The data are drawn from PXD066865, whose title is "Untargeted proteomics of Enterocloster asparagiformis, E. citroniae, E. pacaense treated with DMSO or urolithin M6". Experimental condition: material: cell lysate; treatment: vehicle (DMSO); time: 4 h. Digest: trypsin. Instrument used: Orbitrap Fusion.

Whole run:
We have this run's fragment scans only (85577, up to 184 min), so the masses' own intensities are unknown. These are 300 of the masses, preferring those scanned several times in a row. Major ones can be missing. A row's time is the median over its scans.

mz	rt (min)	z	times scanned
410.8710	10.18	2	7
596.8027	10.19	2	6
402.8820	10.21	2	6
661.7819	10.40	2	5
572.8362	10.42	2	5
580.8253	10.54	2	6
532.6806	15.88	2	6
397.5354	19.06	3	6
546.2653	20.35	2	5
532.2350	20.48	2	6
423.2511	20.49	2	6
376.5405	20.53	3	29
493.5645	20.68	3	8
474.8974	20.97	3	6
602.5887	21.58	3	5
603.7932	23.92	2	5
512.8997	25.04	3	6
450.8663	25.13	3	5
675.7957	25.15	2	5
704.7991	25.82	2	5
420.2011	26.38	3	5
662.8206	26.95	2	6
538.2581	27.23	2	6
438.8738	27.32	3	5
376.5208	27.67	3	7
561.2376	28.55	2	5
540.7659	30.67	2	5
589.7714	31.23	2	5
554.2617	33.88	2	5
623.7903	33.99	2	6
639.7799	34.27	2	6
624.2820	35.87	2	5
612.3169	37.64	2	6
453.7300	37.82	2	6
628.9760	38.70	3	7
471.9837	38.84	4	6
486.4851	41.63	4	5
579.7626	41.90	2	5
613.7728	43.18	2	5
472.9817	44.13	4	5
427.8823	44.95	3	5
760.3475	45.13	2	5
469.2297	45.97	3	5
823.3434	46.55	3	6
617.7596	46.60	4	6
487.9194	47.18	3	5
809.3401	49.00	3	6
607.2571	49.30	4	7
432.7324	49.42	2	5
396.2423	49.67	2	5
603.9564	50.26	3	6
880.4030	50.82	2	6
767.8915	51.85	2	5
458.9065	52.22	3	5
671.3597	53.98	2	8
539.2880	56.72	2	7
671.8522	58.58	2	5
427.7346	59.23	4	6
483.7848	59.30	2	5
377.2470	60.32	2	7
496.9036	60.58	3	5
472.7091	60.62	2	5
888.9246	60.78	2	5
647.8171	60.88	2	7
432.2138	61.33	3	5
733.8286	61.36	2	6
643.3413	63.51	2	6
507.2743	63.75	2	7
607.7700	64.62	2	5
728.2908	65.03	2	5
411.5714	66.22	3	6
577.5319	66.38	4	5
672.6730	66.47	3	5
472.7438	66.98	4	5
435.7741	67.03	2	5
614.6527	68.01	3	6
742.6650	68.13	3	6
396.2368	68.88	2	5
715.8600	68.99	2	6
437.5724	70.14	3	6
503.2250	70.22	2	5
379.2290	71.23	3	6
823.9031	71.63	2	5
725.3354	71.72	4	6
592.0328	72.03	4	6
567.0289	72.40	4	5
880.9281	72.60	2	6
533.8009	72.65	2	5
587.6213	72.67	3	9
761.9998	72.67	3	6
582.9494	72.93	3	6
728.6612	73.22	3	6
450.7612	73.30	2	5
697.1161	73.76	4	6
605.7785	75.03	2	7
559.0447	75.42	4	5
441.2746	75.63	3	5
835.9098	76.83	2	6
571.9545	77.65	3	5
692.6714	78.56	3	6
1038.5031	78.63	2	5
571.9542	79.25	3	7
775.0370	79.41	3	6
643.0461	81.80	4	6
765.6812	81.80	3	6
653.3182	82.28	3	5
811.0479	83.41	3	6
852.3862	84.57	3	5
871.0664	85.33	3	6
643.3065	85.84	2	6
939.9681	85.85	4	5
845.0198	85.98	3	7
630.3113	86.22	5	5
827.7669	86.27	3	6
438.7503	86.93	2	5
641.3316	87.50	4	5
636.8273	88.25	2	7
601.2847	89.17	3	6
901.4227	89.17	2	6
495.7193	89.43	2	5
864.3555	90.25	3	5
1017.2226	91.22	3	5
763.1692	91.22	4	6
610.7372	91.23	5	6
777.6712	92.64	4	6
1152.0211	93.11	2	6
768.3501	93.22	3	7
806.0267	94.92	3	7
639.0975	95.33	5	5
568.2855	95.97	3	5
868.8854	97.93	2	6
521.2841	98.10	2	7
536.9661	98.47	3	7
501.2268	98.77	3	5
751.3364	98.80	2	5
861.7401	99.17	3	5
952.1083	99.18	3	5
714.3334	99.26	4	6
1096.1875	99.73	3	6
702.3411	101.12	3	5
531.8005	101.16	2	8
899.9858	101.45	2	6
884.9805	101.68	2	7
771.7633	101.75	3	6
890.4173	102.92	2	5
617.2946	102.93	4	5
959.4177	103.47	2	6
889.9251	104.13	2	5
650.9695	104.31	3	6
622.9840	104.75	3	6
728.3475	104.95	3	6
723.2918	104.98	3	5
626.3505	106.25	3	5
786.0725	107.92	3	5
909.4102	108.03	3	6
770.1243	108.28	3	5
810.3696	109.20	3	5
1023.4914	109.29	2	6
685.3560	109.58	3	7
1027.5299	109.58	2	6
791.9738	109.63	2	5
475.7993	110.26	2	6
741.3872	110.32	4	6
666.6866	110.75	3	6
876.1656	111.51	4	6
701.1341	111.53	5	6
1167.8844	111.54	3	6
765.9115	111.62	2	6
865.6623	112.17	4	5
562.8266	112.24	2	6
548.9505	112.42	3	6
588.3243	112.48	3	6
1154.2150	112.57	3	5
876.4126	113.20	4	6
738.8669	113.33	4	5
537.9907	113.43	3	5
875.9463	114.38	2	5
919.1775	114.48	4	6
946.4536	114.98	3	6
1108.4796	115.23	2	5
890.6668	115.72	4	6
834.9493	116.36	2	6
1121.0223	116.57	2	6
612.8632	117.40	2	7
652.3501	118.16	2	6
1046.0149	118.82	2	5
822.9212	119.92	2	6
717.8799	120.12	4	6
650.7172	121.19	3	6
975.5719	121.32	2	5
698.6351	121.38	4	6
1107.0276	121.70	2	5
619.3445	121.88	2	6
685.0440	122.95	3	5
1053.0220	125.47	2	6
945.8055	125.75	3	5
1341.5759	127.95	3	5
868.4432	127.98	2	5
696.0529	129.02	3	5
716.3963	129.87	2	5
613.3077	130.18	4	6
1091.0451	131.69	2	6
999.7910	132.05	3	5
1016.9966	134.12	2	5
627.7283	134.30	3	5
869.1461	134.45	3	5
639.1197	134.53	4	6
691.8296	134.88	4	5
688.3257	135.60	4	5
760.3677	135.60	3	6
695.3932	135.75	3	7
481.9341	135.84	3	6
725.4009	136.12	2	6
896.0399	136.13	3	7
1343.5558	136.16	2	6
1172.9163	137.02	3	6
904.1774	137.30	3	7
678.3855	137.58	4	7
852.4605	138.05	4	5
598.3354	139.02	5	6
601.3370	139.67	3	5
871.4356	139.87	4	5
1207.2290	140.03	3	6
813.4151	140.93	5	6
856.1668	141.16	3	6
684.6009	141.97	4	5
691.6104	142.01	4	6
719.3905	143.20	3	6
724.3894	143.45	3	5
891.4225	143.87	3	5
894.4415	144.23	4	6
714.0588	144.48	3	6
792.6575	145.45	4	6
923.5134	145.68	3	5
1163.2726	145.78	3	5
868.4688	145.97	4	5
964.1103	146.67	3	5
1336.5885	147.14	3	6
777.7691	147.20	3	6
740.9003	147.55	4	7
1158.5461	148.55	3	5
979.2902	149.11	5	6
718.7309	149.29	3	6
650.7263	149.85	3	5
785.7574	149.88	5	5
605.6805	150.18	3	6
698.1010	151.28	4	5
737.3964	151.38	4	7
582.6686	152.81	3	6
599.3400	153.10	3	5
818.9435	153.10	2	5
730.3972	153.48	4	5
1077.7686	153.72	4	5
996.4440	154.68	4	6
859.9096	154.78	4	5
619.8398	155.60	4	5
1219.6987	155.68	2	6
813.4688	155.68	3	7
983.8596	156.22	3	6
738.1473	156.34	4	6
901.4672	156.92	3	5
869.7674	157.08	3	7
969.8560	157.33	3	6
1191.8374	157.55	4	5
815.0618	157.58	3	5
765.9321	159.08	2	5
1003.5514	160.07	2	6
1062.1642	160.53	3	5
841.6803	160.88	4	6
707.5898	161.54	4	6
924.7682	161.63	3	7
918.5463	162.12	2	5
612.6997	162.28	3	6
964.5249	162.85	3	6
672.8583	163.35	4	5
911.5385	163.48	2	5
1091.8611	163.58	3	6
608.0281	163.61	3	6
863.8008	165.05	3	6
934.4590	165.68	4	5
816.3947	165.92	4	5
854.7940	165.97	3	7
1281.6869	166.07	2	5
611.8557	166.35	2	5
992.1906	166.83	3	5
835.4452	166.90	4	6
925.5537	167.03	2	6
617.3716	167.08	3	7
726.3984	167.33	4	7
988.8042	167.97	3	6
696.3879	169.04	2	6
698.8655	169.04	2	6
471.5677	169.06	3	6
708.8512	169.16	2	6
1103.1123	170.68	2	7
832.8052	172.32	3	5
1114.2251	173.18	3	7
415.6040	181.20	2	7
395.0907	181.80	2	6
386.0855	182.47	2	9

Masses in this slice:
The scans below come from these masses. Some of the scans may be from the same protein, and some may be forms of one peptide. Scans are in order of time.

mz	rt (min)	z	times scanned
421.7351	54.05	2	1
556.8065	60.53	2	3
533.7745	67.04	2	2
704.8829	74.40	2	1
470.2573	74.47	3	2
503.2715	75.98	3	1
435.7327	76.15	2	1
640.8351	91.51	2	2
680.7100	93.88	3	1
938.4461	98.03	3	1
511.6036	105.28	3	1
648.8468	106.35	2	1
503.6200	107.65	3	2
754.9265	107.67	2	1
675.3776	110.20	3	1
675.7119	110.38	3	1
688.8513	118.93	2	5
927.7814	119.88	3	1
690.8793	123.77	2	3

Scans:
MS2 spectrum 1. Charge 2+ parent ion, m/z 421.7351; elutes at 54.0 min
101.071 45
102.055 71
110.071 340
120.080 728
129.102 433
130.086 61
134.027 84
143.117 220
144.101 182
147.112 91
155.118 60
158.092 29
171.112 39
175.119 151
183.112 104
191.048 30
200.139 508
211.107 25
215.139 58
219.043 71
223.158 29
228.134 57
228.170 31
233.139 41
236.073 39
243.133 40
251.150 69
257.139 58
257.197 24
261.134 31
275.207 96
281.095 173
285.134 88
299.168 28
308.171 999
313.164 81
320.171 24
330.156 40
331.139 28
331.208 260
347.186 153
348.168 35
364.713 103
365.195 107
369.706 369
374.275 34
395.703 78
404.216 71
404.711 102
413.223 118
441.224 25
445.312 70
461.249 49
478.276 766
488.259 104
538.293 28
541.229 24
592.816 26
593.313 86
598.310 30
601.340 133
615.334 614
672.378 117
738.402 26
Peaks accounted for:
175.119 y1
331.208 y3
478.276 y4
615.334 y5
308.171 y5 2+
364.713 y6 2+
228.134 b2
365.195 b3
158.092 y1-NH3
461.249 y4-NH3
598.310 y5-NH3
211.107 b2-NH3
347.186 b3-H2O
348.168 b3-NH3
200.139 a2
413.223 parent-NH3 2+
251.150 int(LH)
257.139 int(HF-CO)
285.134 int(HF)
441.224 int(HFGV)
110.071 immonium H
120.080 immonium F
Top candidate: NLHFGVR
Certainty: very strong, 99%

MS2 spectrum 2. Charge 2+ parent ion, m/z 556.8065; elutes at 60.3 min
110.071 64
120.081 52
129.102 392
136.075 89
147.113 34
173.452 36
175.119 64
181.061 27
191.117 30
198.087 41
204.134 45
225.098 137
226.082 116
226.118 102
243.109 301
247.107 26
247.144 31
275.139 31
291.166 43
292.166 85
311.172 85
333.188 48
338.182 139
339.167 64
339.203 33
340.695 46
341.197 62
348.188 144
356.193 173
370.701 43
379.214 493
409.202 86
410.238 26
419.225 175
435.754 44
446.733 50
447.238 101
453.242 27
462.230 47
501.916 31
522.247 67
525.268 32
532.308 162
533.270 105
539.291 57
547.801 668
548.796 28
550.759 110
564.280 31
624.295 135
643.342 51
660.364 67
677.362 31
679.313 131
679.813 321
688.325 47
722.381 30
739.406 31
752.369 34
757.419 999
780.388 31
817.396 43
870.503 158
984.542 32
Peaks accounted for:
147.113 y1
204.134 y2
291.166 y3
348.188 y4
419.225 y5
532.308 y6
660.364 y7
757.419 y8
379.214 y8 2+
870.503 y9
435.754 y9 2+
984.542 y10
243.109 b2
356.193 b3
453.242 b4
129.102 y1-H2O
643.342 y7-NH3
739.406 y8-H2O
370.701 y8-NH3 2+
225.098 b2-H2O
226.082 b2-NH3
338.182 b3-H2O
339.167 b3-NH3
564.280 b5-NH3
677.362 b6-NH3
547.801 parent-H2O 2+
226.118 int(PQ)
339.203 int(LPQ)
410.238 int(PQLA)
Top candidate: QNLPQLAGSGK
Certainty: very strong, 99%

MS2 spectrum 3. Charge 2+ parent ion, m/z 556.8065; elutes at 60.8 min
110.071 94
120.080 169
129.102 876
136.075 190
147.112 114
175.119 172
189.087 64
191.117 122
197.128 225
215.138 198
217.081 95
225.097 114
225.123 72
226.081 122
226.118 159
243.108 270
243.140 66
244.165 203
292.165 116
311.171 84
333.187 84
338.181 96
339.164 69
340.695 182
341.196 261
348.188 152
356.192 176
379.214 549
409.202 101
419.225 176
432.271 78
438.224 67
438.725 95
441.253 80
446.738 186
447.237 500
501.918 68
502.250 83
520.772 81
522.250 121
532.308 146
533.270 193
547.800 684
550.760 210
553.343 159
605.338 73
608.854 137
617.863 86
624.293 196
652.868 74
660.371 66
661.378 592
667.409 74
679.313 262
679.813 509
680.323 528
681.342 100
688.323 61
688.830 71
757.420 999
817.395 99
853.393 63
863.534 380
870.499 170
The same precursor as scan 2 and at about the same time. The peaks in common include that scan's y1, y4, y5, y6, y7, y8, y8 2+ and y9.
Peaks accounted for:
147.112 y1
348.188 y4
419.225 y5
532.308 y6
660.371 y7
757.420 y8
379.214 y8 2+
870.499 y9
243.108 b2
356.192 b3
129.102 y1-H2O
225.097 b2-H2O
226.081 b2-NH3
338.181 b3-H2O
339.164 b3-NH3
547.800 parent-H2O 2+
Top candidate: QNLPQLAGSGK
Certainty: very strong, 99%

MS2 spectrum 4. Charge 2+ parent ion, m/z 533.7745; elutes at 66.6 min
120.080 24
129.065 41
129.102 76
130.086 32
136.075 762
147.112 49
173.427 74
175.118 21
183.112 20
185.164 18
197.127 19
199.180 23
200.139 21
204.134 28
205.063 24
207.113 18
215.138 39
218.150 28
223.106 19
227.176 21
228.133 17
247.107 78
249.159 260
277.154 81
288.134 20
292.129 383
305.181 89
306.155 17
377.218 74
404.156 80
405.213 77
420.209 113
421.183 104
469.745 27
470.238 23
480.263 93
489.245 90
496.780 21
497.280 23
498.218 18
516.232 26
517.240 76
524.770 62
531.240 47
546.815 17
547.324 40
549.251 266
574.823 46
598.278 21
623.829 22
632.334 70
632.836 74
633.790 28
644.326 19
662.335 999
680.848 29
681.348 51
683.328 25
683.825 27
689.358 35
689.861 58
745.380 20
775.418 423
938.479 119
Peaks accounted for:
147.112 y1
218.150 y2
305.181 y3
420.209 y4
549.251 y5
662.335 y6
775.418 y7
938.479 y8
469.745 y8 2+
129.065 b2
292.129 b3
405.213 b4
129.102 y1-H2O
130.086 y1-NH3
200.139 y2-H2O
531.240 y5-H2O
644.326 y6-H2O
377.218 a4
524.770 parent-H2O 2+
199.180 int(IL-CO)
227.176 int(IL)
249.159 int(YI-CO)
277.154 int(YI)
136.075 immonium Y
Top candidate: GAYILEDSAK
Certainty: very strong, 99%

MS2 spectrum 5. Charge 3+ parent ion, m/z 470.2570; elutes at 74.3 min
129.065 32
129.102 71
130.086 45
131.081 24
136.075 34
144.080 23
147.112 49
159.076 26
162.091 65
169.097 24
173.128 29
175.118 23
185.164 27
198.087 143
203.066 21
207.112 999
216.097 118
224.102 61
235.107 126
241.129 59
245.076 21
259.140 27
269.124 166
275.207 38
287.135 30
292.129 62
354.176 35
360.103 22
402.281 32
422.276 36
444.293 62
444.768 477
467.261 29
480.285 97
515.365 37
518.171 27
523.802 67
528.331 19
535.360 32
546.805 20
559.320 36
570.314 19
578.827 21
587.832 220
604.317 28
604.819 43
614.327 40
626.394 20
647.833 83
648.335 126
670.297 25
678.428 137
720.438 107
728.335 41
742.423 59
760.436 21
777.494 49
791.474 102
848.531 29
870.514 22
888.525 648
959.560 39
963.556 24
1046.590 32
Peaks accounted for:
147.112 y1
275.207 y2
422.276 y3
535.360 y4
720.438 y6
791.474 y7
888.525 y8
444.768 y8 2+
959.560 y9
480.285 y9 2+
1046.590 y10
523.802 y10 2+
559.320 y11 2+
587.832 y12 2+
235.107 b2
292.129 b3
129.102 y1-H2O
130.086 y1-NH3
578.827 y12-H2O 2+
728.335 b9-H2O
207.112 a2
129.065 int(GA)
131.081 int(AS-CO)
159.076 int(AS)
169.097 int(AP)
198.087 int(GAS-H2O)
216.097 int(GAS)
287.135 int(GASA)
354.176 int(PAGQ)
467.261 int(PAGQL)
614.327 int(PAGQLF)
Top candidate: SFGASAPAGQLFKK
Certainty: very strong, 99%

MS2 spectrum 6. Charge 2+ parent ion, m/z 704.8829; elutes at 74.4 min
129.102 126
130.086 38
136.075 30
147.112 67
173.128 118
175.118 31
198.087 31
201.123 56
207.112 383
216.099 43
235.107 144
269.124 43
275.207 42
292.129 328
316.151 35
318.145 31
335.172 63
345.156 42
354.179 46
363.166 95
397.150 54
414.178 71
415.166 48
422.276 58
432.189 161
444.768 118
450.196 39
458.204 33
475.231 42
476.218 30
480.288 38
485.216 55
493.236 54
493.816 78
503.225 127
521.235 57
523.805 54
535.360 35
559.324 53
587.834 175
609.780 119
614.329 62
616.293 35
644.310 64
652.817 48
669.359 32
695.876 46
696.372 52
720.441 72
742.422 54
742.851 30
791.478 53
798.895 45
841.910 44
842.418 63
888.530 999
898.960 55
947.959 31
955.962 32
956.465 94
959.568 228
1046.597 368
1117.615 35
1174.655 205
Same neutral mass as scan 5, in a different charge state and at about the same time. Recurring here: scan 5's y8, y8 2+, y9, y9 2+, y10, y10 2+, y11 2+ and y12 2+.
Peaks accounted for:
147.112 y1
275.207 y2
422.276 y3
535.360 y4
720.441 y6
791.478 y7
888.530 y8
444.768 y8 2+
959.568 y9
480.288 y9 2+
1046.597 y10
523.805 y10 2+
559.324 y11 2+
1174.655 y12
587.834 y12 2+
235.107 b2
292.129 b3
363.166 b4
450.196 b5
521.235 b6
129.102 y1-H2O
130.086 y1-NH3
345.156 b4-H2O
432.189 b5-H2O
503.225 b6-H2O
207.112 a2
335.172 a4
695.876 parent-H2O 2+
696.372 parent-NH3 2+
198.087 int(GAS-H2O)
216.099 int(GAS)
354.179 int(PAGQ)
614.329 int(PAGQLF)
Top candidate: SFGASAPAGQLFKK
Certainty: very strong, 99%

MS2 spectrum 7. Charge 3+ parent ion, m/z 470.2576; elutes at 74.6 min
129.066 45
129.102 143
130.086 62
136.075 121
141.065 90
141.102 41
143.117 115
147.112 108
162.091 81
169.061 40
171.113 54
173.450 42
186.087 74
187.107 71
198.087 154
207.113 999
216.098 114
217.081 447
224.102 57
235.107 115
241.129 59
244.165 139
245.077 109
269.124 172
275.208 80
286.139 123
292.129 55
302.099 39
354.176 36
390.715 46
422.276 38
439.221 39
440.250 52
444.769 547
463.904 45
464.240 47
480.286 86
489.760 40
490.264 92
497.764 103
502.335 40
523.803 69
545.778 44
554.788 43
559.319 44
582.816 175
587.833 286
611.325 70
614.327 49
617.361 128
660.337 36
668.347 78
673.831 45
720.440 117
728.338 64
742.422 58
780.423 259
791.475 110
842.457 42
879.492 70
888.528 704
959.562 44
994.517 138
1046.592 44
The same neutral mass as scan 6, at another charge and at about the same time. The peaks in common include scan 6's y8, y8 2+, y9, y9 2+, y10, y10 2+, y11 2+ and y12 2+.
Peaks accounted for:
147.112 y1
275.208 y2
422.276 y3
720.440 y6
791.475 y7
888.528 y8
444.769 y8 2+
959.562 y9
480.286 y9 2+
1046.592 y10
523.803 y10 2+
559.319 y11 2+
587.833 y12 2+
235.107 b2
292.129 b3
129.102 y1-H2O
130.086 y1-NH3
728.338 b9-H2O
207.113 a2
129.066 int(GA)
186.087 int(GQ)
198.087 int(GAS-H2O)
216.098 int(GAS)
354.176 int(PAGQ)
614.327 int(PAGQLF)
Top candidate: SFGASAPAGQLFKK
Certainty: very strong, 99%

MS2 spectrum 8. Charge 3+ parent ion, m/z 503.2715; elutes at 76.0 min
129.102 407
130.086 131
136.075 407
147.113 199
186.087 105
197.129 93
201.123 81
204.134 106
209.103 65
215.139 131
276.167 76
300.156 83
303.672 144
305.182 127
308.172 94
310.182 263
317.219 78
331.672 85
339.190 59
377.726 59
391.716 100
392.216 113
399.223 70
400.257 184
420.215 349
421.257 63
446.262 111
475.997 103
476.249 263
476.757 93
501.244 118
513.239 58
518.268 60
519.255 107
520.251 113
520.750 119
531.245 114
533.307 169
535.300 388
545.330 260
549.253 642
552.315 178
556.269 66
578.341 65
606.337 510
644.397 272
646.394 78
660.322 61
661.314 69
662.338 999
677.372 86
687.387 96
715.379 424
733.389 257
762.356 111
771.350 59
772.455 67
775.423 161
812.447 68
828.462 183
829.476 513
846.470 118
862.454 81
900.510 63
Compared with scan 4, the neutral mass is about 441.26 Da heavier. Recurring here: that scan's y1, y3, y5, y6 and y7. Shifted by that mass: that scan's b3 to 733.389 (b7 here), b4 to 846.470 (b8 here).
Peaks accounted for:
147.113 y1
305.182 y3
549.253 y5
662.338 y6
331.672 y6 2+
775.423 y7
733.389 b7
846.470 b8
129.102 y1-H2O
130.086 y1-NH3
201.123 y2-NH3
531.245 y5-H2O
552.315 b6-H2O
715.379 b7-H2O
828.462 b8-H2O
136.075 immonium Y
Top candidate: EALKGAYILEDSAK
Certainty: strong, 90%

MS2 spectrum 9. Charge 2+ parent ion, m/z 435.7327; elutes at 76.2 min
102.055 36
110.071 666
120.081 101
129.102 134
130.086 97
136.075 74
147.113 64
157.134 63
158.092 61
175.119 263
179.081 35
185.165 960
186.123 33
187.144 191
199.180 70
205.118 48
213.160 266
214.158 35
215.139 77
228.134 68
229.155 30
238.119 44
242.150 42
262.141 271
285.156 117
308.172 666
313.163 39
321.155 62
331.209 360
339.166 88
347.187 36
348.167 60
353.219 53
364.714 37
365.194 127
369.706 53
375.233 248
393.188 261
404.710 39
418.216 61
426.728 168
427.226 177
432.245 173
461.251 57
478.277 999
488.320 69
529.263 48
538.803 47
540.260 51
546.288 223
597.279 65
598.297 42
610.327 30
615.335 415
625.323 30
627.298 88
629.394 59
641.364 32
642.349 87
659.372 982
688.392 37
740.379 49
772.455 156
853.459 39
Against scan 1, this peptide measures about 28.00 Da heavier. The peaks in common include scan 1's y1, y3, y4, y5, y5 2+ and y6 2+. Moved by the same mass: that scan's b3 to 393.188.
Peaks accounted for:
175.119 y1
331.209 y3
478.277 y4
615.335 y5
308.172 y5 2+
364.714 y6 2+
393.188 b3
540.260 b4
597.279 b5
158.092 y1-NH3
461.251 y4-NH3
238.119 b2-H2O
228.134 a2
365.194 a3
426.728 parent-H2O 2+
110.071 immonium H
120.081 immonium F
427.226 parent-H2O 2+ iso1
Top candidate: [Formyl]-NLHFGVR
Certainty: moderate, 80%
Alternatives: other - very weak, 20%

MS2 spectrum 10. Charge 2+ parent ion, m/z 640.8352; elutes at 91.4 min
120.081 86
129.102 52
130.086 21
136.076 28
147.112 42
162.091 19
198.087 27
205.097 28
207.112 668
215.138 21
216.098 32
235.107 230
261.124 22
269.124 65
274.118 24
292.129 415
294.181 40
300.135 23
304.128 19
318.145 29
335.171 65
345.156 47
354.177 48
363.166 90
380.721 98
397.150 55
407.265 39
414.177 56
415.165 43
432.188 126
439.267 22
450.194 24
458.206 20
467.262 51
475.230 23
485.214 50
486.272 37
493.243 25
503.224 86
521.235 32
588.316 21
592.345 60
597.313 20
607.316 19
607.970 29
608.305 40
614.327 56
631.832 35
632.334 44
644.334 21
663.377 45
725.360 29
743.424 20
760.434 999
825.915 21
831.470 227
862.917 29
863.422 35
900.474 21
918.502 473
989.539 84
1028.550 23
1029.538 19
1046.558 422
Compared with scan 5, this peptide measures about 128.09 Da lighter. Shared peaks include that scan's b2, b3 and y1. Moved by the same mass: that scan's y3 to 294.181 (y2 here), y4 to 407.265 (y3 here), y6 to 592.345 (y5 here), y7 to 663.377 (y6 here), y8 to 760.434 (y7 here).
Peaks accounted for:
147.112 y1
294.181 y2
407.265 y3
592.345 y5
663.377 y6
760.434 y7
380.721 y7 2+
831.470 y8
918.502 y9
989.539 y10
1046.558 y11
597.313 y12 2+
235.107 b2
292.129 b3
363.166 b4
450.194 b5
521.235 b6
129.102 y1-H2O
130.086 y1-NH3
486.272 y10-H2O 2+
1028.550 y11-H2O
1029.538 y11-NH3
588.316 y12-H2O 2+
274.118 b3-H2O
345.156 b4-H2O
432.188 b5-H2O
503.224 b6-H2O
207.112 a2
335.171 a4
493.243 a6
631.832 parent-H2O 2+
198.087 int(GAS-H2O)
205.097 int(FG)
216.098 int(GAS)
354.177 int(PAGQ)
467.262 int(PAGQL)
614.327 int(PAGQLF)
120.081 immonium F
632.334 parent-H2O 2+ iso1
Top candidate: SFGASAPAGQLFK
Certainty: very strong, 99%

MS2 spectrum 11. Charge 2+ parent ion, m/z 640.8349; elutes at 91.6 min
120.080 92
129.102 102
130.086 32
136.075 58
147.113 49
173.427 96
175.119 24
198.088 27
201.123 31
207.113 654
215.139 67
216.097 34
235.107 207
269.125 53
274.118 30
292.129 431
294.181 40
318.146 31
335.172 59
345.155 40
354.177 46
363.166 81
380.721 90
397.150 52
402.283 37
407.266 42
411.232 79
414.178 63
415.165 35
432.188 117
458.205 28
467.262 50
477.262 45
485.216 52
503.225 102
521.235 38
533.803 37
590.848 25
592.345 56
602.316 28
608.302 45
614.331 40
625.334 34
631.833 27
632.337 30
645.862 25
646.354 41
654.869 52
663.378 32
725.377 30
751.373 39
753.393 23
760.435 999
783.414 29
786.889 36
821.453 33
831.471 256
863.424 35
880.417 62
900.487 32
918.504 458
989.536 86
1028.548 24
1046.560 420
The same precursor as scan 10 and at about the same time. Recurring here: that scan's y5, y6, y7, y7 2+, y8, y9, y10 and y11.
Peaks accounted for:
147.113 y1
294.181 y2
407.266 y3
592.345 y5
663.378 y6
760.435 y7
380.721 y7 2+
831.471 y8
918.504 y9
989.536 y10
1046.560 y11
235.107 b2
292.129 b3
363.166 b4
521.235 b6
129.102 y1-H2O
130.086 y1-NH3
646.354 y6-NH3
900.487 y9-H2O
1028.548 y11-H2O
274.118 b3-H2O
345.155 b4-H2O
432.188 b5-H2O
503.225 b6-H2O
207.113 a2
335.172 a4
631.833 parent-H2O 2+
198.088 int(GAS-H2O)
216.097 int(GAS)
354.177 int(PAGQ)
467.262 int(PAGQL)
614.331 int(PAGQLF)
120.080 immonium F
632.337 parent-H2O 2+ iso1
Top candidate: SFGASAPAGQLFK
Certainty: very strong, 99%

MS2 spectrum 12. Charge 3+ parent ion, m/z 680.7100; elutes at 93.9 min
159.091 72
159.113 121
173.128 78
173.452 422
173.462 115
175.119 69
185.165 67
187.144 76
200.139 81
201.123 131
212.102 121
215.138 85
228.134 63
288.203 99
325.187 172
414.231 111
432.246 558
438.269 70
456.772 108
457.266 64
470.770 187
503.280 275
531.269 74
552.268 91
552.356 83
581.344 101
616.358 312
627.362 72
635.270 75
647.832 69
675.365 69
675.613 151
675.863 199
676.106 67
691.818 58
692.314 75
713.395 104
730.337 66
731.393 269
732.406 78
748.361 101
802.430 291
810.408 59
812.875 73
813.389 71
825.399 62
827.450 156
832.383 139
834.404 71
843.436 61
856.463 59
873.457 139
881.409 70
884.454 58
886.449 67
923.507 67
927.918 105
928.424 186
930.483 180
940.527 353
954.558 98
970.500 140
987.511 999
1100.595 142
Peaks accounted for:
432.246 y4
503.280 y5
731.393 y7
802.430 y8
873.457 y9
930.483 y10
987.511 y11
1100.595 y12
616.358 b5
713.395 b6
827.450 b7
414.231 b7 2+
940.527 b8
470.770 b8 2+
970.500 y11-NH3
810.408 b7-NH3
923.507 b8-NH3
200.139 int(NL-CO)
212.102 int(PN)
228.134 int(NL)
325.187 int(PNL)
438.269 int(PNLI)
Top candidate: LKNLM[Oxidation]PNLIGGAADLAPSTK
Certainty: very strong, 99%

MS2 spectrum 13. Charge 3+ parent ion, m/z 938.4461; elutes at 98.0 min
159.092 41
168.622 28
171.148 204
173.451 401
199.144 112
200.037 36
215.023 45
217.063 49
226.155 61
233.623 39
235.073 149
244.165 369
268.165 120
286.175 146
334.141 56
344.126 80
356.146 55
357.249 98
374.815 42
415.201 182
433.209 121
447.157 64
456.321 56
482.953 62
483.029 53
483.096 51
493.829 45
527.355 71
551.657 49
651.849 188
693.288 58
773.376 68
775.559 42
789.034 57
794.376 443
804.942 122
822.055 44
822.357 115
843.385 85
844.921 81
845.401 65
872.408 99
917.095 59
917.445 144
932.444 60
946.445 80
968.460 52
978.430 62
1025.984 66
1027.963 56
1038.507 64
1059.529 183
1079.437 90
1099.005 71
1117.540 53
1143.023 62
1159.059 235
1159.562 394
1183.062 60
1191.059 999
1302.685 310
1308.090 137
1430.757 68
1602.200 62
Peaks accounted for:
244.165 y2
357.249 y3
456.321 y4
527.355 y5
1302.685 y11
651.849 y11 2+
1430.757 y12
844.921 y14 2+
1099.005 y18 2+
1191.059 y20 2+
843.385 y21 3+
1308.090 y22 2+
199.144 b2
286.175 b3
433.209 b4
978.430 b9
226.155 y2-H2O
1159.059 y20-CH4SO 2+
268.165 b3-H2O
415.201 b4-H2O
171.148 a2
932.444 parent-H2O 3+
217.063 int(SM[Oxidation]-H2O)
235.073 int(SM[Oxidation])
334.141 int(VSM[Oxidation])
356.146 int(PEE)
693.288 int(PSM[Oxidation]DVF)
1159.562 y20-CH4SO 2+ iso1
Top candidate: VVSM[Oxidation]PSM[Oxidation]DVFEEQPEEYKEAVLPK
Certainty: very strong, 99%

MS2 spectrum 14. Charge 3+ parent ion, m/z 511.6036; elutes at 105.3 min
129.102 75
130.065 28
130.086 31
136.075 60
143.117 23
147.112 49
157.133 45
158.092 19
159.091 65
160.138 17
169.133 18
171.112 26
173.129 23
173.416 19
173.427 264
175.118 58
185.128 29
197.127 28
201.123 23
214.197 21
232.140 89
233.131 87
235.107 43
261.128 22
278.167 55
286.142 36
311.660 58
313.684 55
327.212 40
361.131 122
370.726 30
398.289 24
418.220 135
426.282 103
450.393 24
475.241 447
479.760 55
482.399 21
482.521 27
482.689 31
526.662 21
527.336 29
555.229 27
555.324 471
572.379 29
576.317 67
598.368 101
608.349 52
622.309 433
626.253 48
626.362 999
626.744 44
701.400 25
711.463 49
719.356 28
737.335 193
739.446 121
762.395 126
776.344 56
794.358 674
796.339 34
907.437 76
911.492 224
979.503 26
Peaks accounted for:
175.118 y1
232.140 y2
418.220 y3
475.241 y4
622.309 y5
311.660 y5 2+
737.335 y6
794.358 y7
907.437 y8
327.212 b3
426.282 b4
555.324 b5
278.167 b5 2+
626.362 b6
313.684 b6 2+
739.446 b7
911.492 b9
158.092 y1-NH3
776.344 y7-H2O
608.349 b6-H2O
398.289 a4
598.368 a6
143.117 int(VA-CO)
157.133 int(AL-CO)
171.112 int(VA)
185.128 int(AL)
286.142 int(LGD)
159.091 immonium W
Top candidate: RVAVEALGDFGWGR
Certainty: very strong, 99%

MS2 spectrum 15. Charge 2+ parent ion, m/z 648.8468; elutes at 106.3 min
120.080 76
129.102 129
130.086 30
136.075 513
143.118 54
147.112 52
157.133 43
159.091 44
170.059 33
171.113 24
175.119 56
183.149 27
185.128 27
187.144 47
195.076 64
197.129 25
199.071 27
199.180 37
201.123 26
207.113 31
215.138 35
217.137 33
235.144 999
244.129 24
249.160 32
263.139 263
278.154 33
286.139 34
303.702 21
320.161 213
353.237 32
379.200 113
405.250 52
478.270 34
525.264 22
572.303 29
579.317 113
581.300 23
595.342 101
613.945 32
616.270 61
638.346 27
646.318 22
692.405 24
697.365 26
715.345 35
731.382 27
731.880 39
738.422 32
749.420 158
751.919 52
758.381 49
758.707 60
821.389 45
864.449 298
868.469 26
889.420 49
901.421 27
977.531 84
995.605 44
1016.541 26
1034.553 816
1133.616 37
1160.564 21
Peaks accounted for:
147.112 y1
278.154 y2
379.200 y3
478.270 y4
579.317 y5
692.405 y6
749.420 y7
864.449 y8
977.531 y9
1034.553 y10
1133.616 y11
263.139 b2
320.161 b3
129.102 y1-H2O
130.086 y1-NH3
1016.541 y10-H2O
235.144 a2
143.118 int(GL-CO)
171.113 int(GL)
187.144 int(IT-CO)
197.129 int(IT-H2O)
201.123 int(TV)
215.138 int(IT)
286.139 int(GLD)
136.075 immonium Y
Top candidate: YVGLDGITVTMK
Certainty: very strong, 99%

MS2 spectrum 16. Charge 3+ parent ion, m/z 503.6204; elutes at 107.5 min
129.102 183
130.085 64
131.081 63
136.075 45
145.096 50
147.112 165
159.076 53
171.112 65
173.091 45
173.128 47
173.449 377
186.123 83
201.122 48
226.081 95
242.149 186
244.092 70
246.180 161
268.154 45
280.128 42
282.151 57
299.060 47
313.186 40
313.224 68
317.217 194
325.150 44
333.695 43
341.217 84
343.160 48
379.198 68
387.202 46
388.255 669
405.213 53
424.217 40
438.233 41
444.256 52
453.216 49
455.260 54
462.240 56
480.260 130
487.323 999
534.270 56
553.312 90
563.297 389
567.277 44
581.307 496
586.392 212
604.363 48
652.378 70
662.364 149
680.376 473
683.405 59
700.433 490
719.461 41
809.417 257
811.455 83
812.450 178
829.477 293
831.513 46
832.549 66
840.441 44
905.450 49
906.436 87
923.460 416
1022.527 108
Peaks accounted for:
147.112 y1
246.180 y2
317.217 y3
388.255 y4
487.323 y5
586.392 y6
700.433 y7
829.477 y8
480.260 b4
581.307 b5
680.376 b6
809.417 b7
405.213 b7 2+
923.460 b8
1022.527 b9
129.102 y1-H2O
130.085 y1-NH3
683.405 y7-NH3
812.450 y8-NH3
563.297 b5-H2O
282.151 b5-H2O 2+
662.364 b6-H2O
905.450 b8-H2O
906.436 b8-NH3
553.312 a5
652.378 a6
171.112 int(VA)
173.128 int(TV-CO)
201.122 int(TV)
226.081 int(EN-H2O)
242.149 int(VAA)
244.092 int(EN)
313.186 int(NVV)
325.150 int(VEN-H2O)
341.217 int(VVAA)
343.160 int(VEN)
Top candidate: KFGFTVENVVAAVK
Certainty: very strong, 99%

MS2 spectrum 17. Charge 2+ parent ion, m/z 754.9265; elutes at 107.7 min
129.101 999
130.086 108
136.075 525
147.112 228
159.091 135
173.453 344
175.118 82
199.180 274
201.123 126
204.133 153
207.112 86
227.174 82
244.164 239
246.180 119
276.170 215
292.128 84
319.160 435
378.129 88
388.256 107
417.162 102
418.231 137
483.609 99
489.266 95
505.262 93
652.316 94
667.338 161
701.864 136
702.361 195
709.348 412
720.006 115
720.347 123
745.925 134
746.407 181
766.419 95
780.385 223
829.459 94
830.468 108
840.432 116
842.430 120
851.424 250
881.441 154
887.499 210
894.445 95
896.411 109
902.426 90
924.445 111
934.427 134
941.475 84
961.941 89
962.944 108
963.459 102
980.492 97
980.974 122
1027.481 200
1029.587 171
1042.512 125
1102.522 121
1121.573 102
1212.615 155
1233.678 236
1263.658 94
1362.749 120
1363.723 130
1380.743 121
The same neutral mass as scan 16, at another charge and at about the same time. Shared peaks include that scan's y1, y2 and y4.
Peaks accounted for:
147.112 y1
246.180 y2
388.256 y4
1029.587 y10
1233.678 y12
1380.743 y13
276.170 b2
1263.658 b12
1362.749 b13
129.101 y1-H2O
130.086 y1-NH3
1363.723 y13-NH3
745.925 parent-H2O 2+
746.407 parent-NH3 2+
Top candidate: KFGFTVENVVAAVK
Certainty: strong, 90%

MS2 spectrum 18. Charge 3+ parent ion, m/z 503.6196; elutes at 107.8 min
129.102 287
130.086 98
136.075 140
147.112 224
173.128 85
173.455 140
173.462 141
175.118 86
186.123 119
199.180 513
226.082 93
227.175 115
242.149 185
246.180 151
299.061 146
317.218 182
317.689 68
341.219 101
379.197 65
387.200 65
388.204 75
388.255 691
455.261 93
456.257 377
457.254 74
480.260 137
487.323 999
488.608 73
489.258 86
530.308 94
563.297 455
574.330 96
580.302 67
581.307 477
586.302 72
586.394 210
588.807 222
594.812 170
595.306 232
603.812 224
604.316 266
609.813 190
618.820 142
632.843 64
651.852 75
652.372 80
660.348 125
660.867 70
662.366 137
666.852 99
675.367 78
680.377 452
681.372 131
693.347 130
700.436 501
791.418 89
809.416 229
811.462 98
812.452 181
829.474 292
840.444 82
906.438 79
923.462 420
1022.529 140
Same neutral mass as scan 17, in a different charge state and at about the same time. Recurring here: scan 17's y1, y2 and y4.
Peaks accounted for:
147.112 y1
246.180 y2
317.218 y3
388.255 y4
487.323 y5
586.394 y6
700.436 y7
829.474 y8
480.260 b4
581.307 b5
680.377 b6
809.416 b7
923.462 b8
1022.529 b9
129.102 y1-H2O
130.086 y1-NH3
811.462 y8-H2O
812.452 y8-NH3
563.297 b5-H2O
662.366 b6-H2O
906.438 b8-NH3
242.149 int(VAA)
341.219 int(VVAA)
Top candidate: KFGFTVENVVAAVK
Certainty: very strong, 99%

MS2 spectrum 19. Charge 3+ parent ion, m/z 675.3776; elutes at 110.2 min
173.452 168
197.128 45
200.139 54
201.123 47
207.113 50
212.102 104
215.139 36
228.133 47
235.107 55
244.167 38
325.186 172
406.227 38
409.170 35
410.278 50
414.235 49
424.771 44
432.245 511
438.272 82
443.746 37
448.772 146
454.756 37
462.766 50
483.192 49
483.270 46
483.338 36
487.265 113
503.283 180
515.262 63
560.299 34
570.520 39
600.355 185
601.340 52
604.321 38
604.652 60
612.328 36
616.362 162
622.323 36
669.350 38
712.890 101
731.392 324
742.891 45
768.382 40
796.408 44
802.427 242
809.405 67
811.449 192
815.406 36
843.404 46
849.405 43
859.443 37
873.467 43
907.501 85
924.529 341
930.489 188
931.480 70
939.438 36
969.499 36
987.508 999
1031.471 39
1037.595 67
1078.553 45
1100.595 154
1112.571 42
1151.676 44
Compared with scan 12, this peptide measures about 16.00 Da lighter. The peaks in common include scan 12's y4, y5, y7, y8, y9, y10, y11 and y12. Moved by the same mass, divided by the ion's charge: that scan's b5 to 600.355, b7 to 811.449, b7 2+ to 406.227, b8 to 924.529, b8 2+ to 462.766.
Peaks accounted for:
432.245 y4
503.283 y5
616.362 y6
731.392 y7
802.427 y8
873.467 y9
930.489 y10
987.508 y11
1100.595 y12
712.890 y15 2+
600.355 b5
811.449 b7
406.227 b7 2+
924.529 b8
462.766 b8 2+
414.235 y4-H2O
969.499 y11-H2O
907.501 b8-NH3
200.139 int(NL-CO)
212.102 int(PN)
228.133 int(NL)
325.186 int(PNL)
438.272 int(PNLI)
487.265 int(KNLM)
Top candidate: LKNLMPNLIGGAADLAPSTK
Certainty: very strong, 98%

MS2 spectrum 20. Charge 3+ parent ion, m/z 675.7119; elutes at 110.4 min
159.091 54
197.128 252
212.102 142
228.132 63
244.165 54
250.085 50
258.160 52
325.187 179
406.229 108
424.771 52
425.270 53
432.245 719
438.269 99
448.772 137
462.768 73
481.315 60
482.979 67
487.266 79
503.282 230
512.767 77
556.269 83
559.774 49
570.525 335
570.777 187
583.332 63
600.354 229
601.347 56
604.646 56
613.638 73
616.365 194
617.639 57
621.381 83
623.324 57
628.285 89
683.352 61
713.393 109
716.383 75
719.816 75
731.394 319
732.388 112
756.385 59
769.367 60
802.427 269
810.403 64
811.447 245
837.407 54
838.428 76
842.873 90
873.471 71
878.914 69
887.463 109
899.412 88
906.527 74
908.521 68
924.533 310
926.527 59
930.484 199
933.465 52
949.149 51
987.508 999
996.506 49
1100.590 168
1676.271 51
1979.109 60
Peaks accounted for:
432.245 y4
503.282 y5
616.365 y6
731.394 y7
802.427 y8
873.471 y9
930.484 y10
987.508 y11
1100.590 y12
600.354 b5
811.447 b7
406.229 b7 2+
924.533 b8
462.768 b8 2+
713.393 y7-H2O
583.332 b5-NH3
906.527 b8-H2O
212.102 int(PN)
228.132 int(NL)
325.187 int(PNL)
438.269 int(PNLI)
487.266 int(KNLM)
Top candidate: LKNLMPNLIGGAADLAPSTK with an M+1 precursor
Certainty: very strong, 98%

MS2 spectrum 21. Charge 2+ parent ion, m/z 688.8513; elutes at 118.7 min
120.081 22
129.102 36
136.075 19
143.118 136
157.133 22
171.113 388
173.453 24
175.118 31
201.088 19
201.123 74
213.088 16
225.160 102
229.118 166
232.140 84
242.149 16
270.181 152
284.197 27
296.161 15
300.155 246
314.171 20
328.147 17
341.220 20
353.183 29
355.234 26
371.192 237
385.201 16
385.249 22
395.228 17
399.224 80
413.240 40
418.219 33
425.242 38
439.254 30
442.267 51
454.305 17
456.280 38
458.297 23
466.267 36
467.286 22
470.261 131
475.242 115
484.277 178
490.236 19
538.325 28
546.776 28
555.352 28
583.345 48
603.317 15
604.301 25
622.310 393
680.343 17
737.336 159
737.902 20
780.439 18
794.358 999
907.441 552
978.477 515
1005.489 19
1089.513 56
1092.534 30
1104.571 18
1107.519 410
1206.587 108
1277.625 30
Against scan 14, the neutral mass is about 156.10 Da lighter. Shared peaks include that scan's y1, y2, y3, y4, y5, y6, y7 and y8. Shifted by that mass: scan 14's b3 to 171.113 (b2 here), b4 to 270.181 (b3 here), b5 to 399.224 (b4 here), b6 to 470.261 (b5 here), b7 to 583.345 (b6 here).
Peaks accounted for:
175.118 y1
232.140 y2
418.219 y3
475.242 y4
622.310 y5
737.336 y6
794.358 y7
907.441 y8
978.477 y9
1107.519 y10
1206.587 y11
1277.625 y12
171.113 b2
270.181 b3
399.224 b4
470.261 b5
583.345 b6
1089.513 y10-H2O
143.118 a2
442.267 a5
555.352 a6
680.343 parent-NH3 2+
201.088 int(EA)
201.123 int(VE-CO)
229.118 int(VE)
242.149 int(ALG)
296.161 int(EAL-H2O)
300.155 int(AVE)
314.171 int(EAL)
371.192 int(AVEA)
413.240 int(VEAL)
120.081 immonium F
Top candidate: VAVEALGDFGWGR
Certainty: very strong, 99%

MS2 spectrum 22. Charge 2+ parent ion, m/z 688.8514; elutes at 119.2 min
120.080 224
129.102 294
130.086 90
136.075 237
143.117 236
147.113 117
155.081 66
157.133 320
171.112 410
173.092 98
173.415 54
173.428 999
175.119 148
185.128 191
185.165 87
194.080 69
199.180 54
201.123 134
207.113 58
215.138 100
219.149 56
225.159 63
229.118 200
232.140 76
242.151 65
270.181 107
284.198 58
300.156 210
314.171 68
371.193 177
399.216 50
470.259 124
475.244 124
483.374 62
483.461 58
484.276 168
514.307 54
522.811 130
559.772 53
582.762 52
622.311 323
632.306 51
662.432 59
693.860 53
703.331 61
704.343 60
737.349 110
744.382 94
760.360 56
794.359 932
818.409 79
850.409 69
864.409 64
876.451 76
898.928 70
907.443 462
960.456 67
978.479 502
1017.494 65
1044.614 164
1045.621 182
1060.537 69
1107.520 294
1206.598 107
Same precursor as scan 21. The peaks in common include scan 21's y2, y4, y5, y7, y8, y9, y10 and y11.
Peaks accounted for:
175.119 y1
232.140 y2
475.244 y4
622.311 y5
794.359 y7
907.443 y8
978.479 y9
1107.520 y10
1206.598 y11
171.112 b2
270.181 b3
470.259 b5
960.456 y9-H2O
143.117 a2
157.133 int(AL-CO)
185.128 int(AL)
201.123 int(VE-CO)
229.118 int(VE)
242.151 int(ALG)
300.156 int(AVE)
314.171 int(EAL)
371.193 int(AVEA)
120.080 immonium F
Top candidate: VAVEALGDFGWGR
Certainty: very strong, 99%

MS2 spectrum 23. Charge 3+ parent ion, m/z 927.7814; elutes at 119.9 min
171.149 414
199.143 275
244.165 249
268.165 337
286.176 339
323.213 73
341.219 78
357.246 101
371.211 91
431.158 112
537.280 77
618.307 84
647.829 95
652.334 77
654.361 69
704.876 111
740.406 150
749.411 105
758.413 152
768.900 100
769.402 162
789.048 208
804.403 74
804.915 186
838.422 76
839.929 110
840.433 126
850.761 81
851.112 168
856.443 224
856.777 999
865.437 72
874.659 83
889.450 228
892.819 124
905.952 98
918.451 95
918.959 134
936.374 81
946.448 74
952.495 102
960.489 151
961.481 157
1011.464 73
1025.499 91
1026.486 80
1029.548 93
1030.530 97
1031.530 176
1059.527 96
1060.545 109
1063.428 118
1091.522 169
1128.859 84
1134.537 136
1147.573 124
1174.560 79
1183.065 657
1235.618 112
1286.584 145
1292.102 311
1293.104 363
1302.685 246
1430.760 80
Against scan 13, the neutral mass is about 31.99 Da lighter. The peaks in common include scan 13's b2, b3, y2, y3, y11 and y12. Moved by the same mass, divided by the ion's charge: scan 13's b9 to 946.448, y22 2+ to 1292.102.
Peaks accounted for:
244.165 y2
357.246 y3
1302.685 y11
1430.760 y12
918.451 y15 2+
1025.499 y17 2+
1134.537 y19 2+
1183.065 y20 2+
1292.102 y22 2+
199.143 b2
286.176 b3
946.448 b9
1174.560 y20-NH3 2+
268.165 b3-H2O
171.149 a2
431.158 int(PSMD)
918.959 y15 2+ iso1
Top candidate: VVSMPSMDVFEEQPEEYKEAVLPK
Certainty: strong, 90%

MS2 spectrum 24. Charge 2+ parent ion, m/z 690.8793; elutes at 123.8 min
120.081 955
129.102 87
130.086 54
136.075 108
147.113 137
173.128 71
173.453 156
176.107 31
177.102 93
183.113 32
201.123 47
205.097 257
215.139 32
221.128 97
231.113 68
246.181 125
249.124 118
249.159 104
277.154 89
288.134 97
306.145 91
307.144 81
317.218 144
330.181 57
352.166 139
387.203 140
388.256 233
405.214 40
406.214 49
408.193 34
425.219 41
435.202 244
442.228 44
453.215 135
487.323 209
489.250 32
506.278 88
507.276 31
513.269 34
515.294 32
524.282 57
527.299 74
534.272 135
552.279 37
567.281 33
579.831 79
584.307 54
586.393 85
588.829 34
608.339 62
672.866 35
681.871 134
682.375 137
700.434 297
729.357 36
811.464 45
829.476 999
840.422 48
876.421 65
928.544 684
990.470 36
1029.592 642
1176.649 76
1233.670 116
Against scan 18, this peptide measures about 128.09 Da lighter. Shared peaks include scan 18's y1, y2, y3, y4, y5, y6, y7 and y8. Moved by the same mass: scan 18's b4 to 352.166 (b3 here), b5 to 453.215 (b4 here), b6 to 552.279 (b5 here).
Peaks accounted for:
147.113 y1
246.181 y2
317.218 y3
388.256 y4
487.323 y5
586.393 y6
700.434 y7
829.476 y8
928.544 y9
1029.592 y10
588.829 y11 2+
205.097 b2
352.166 b3
453.215 b4
552.279 b5
129.102 y1-H2O
130.086 y1-NH3
811.464 y8-H2O
579.831 y11-H2O 2+
608.339 y12-H2O 2+
435.202 b4-H2O
534.272 b5-H2O
876.421 b8-H2O
177.102 a2
425.219 a4
524.282 a5
681.871 parent-H2O 2+
173.128 int(TV-CO)
183.113 int(TV-H2O)
201.123 int(TV)
221.128 int(FT-CO)
231.113 int(FT-H2O)
249.124 int(FT)
288.134 int(GFT-H2O)
306.145 int(GFT)
405.214 int(GFTV)
442.228 int(VENV)
120.081 immonium F
682.375 parent-H2O 2+ iso1
Top candidate: FGFTVENVVAAVK
Certainty: very strong, 99%

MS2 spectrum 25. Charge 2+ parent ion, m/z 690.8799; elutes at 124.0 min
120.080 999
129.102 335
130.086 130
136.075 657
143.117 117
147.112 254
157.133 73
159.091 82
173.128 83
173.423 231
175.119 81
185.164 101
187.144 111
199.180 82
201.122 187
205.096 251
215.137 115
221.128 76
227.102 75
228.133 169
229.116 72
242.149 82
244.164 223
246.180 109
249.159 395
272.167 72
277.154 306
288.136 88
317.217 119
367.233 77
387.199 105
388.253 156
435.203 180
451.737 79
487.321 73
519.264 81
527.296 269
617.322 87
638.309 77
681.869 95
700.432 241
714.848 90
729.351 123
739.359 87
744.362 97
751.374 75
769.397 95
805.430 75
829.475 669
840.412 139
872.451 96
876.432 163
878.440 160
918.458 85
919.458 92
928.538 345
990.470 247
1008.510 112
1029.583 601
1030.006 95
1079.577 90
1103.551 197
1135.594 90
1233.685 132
Same precursor as scan 24 and at about the same time. Recurring here: that scan's y2, y3, y4, y5, y7, y8, y9 and y10.
Peaks accounted for:
147.112 y1
246.180 y2
317.217 y3
388.253 y4
487.321 y5
700.432 y7
829.475 y8
928.538 y9
1029.583 y10
1233.685 y12
205.096 b2
129.102 y1-H2O
130.086 y1-NH3
435.203 b4-H2O
681.869 parent-H2O 2+
173.128 int(TV-CO)
201.122 int(TV)
229.116 int(VE)
242.149 int(VAA)
120.080 immonium F
Top candidate: FGFTVENVVAAVK
Certainty: very strong, 99%

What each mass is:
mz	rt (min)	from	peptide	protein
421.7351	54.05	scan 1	NLHFGVR	tkt
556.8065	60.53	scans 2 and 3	QNLPQLAGSGK	tkt
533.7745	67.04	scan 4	GAYILEDSAK	tkt
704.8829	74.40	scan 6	SFGASAPAGQLFKK	tkt
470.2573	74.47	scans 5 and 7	SFGASAPAGQLFKK	tkt
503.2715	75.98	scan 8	EALKGAYILEDSAK	tkt
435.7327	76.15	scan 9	[Formyl]-NLHFGVR (uncertain)	tkt, if the peptide is right
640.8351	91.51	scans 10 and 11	SFGASAPAGQLFK	tkt
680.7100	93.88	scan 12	LKNLM[Oxidation]PNLIGGAADLAPSTK	tkt
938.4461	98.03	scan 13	VVSM[Oxidation]PSM[Oxidation]DVFEEQPEEYKEAVLPK	tkt
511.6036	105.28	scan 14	RVAVEALGDFGWGR	tkt
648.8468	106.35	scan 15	YVGLDGITVTMK	tkt
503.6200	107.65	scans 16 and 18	KFGFTVENVVAAVK	tkt
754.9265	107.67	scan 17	KFGFTVENVVAAVK	tkt
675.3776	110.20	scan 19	LKNLMPNLIGGAADLAPSTK	tkt
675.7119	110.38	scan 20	LKNLMPNLIGGAADLAPSTK with an M+1 precursor	tkt
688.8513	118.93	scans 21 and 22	VAVEALGDFGWGR	tkt
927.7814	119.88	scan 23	VVSMPSMDVFEEQPEEYKEAVLPK	tkt
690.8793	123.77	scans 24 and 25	FGFTVENVVAAVK	tkt

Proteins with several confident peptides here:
- Scans 1, 2, 3, 4, 5, 6, 7, 8, 10, 11, 12, 13, 14, 15, 16, 17, 18, 19, 20, 21, 22, 23, 24 and 25: 13 peptides of Transketolase (tkt, A0A3E2VJ47, Enterocloster citroniae). These scans cover residues 367-386, 404-410, 521-545, 578-601 and 606-658 of its 660 residues. Scan 9 may belong here too.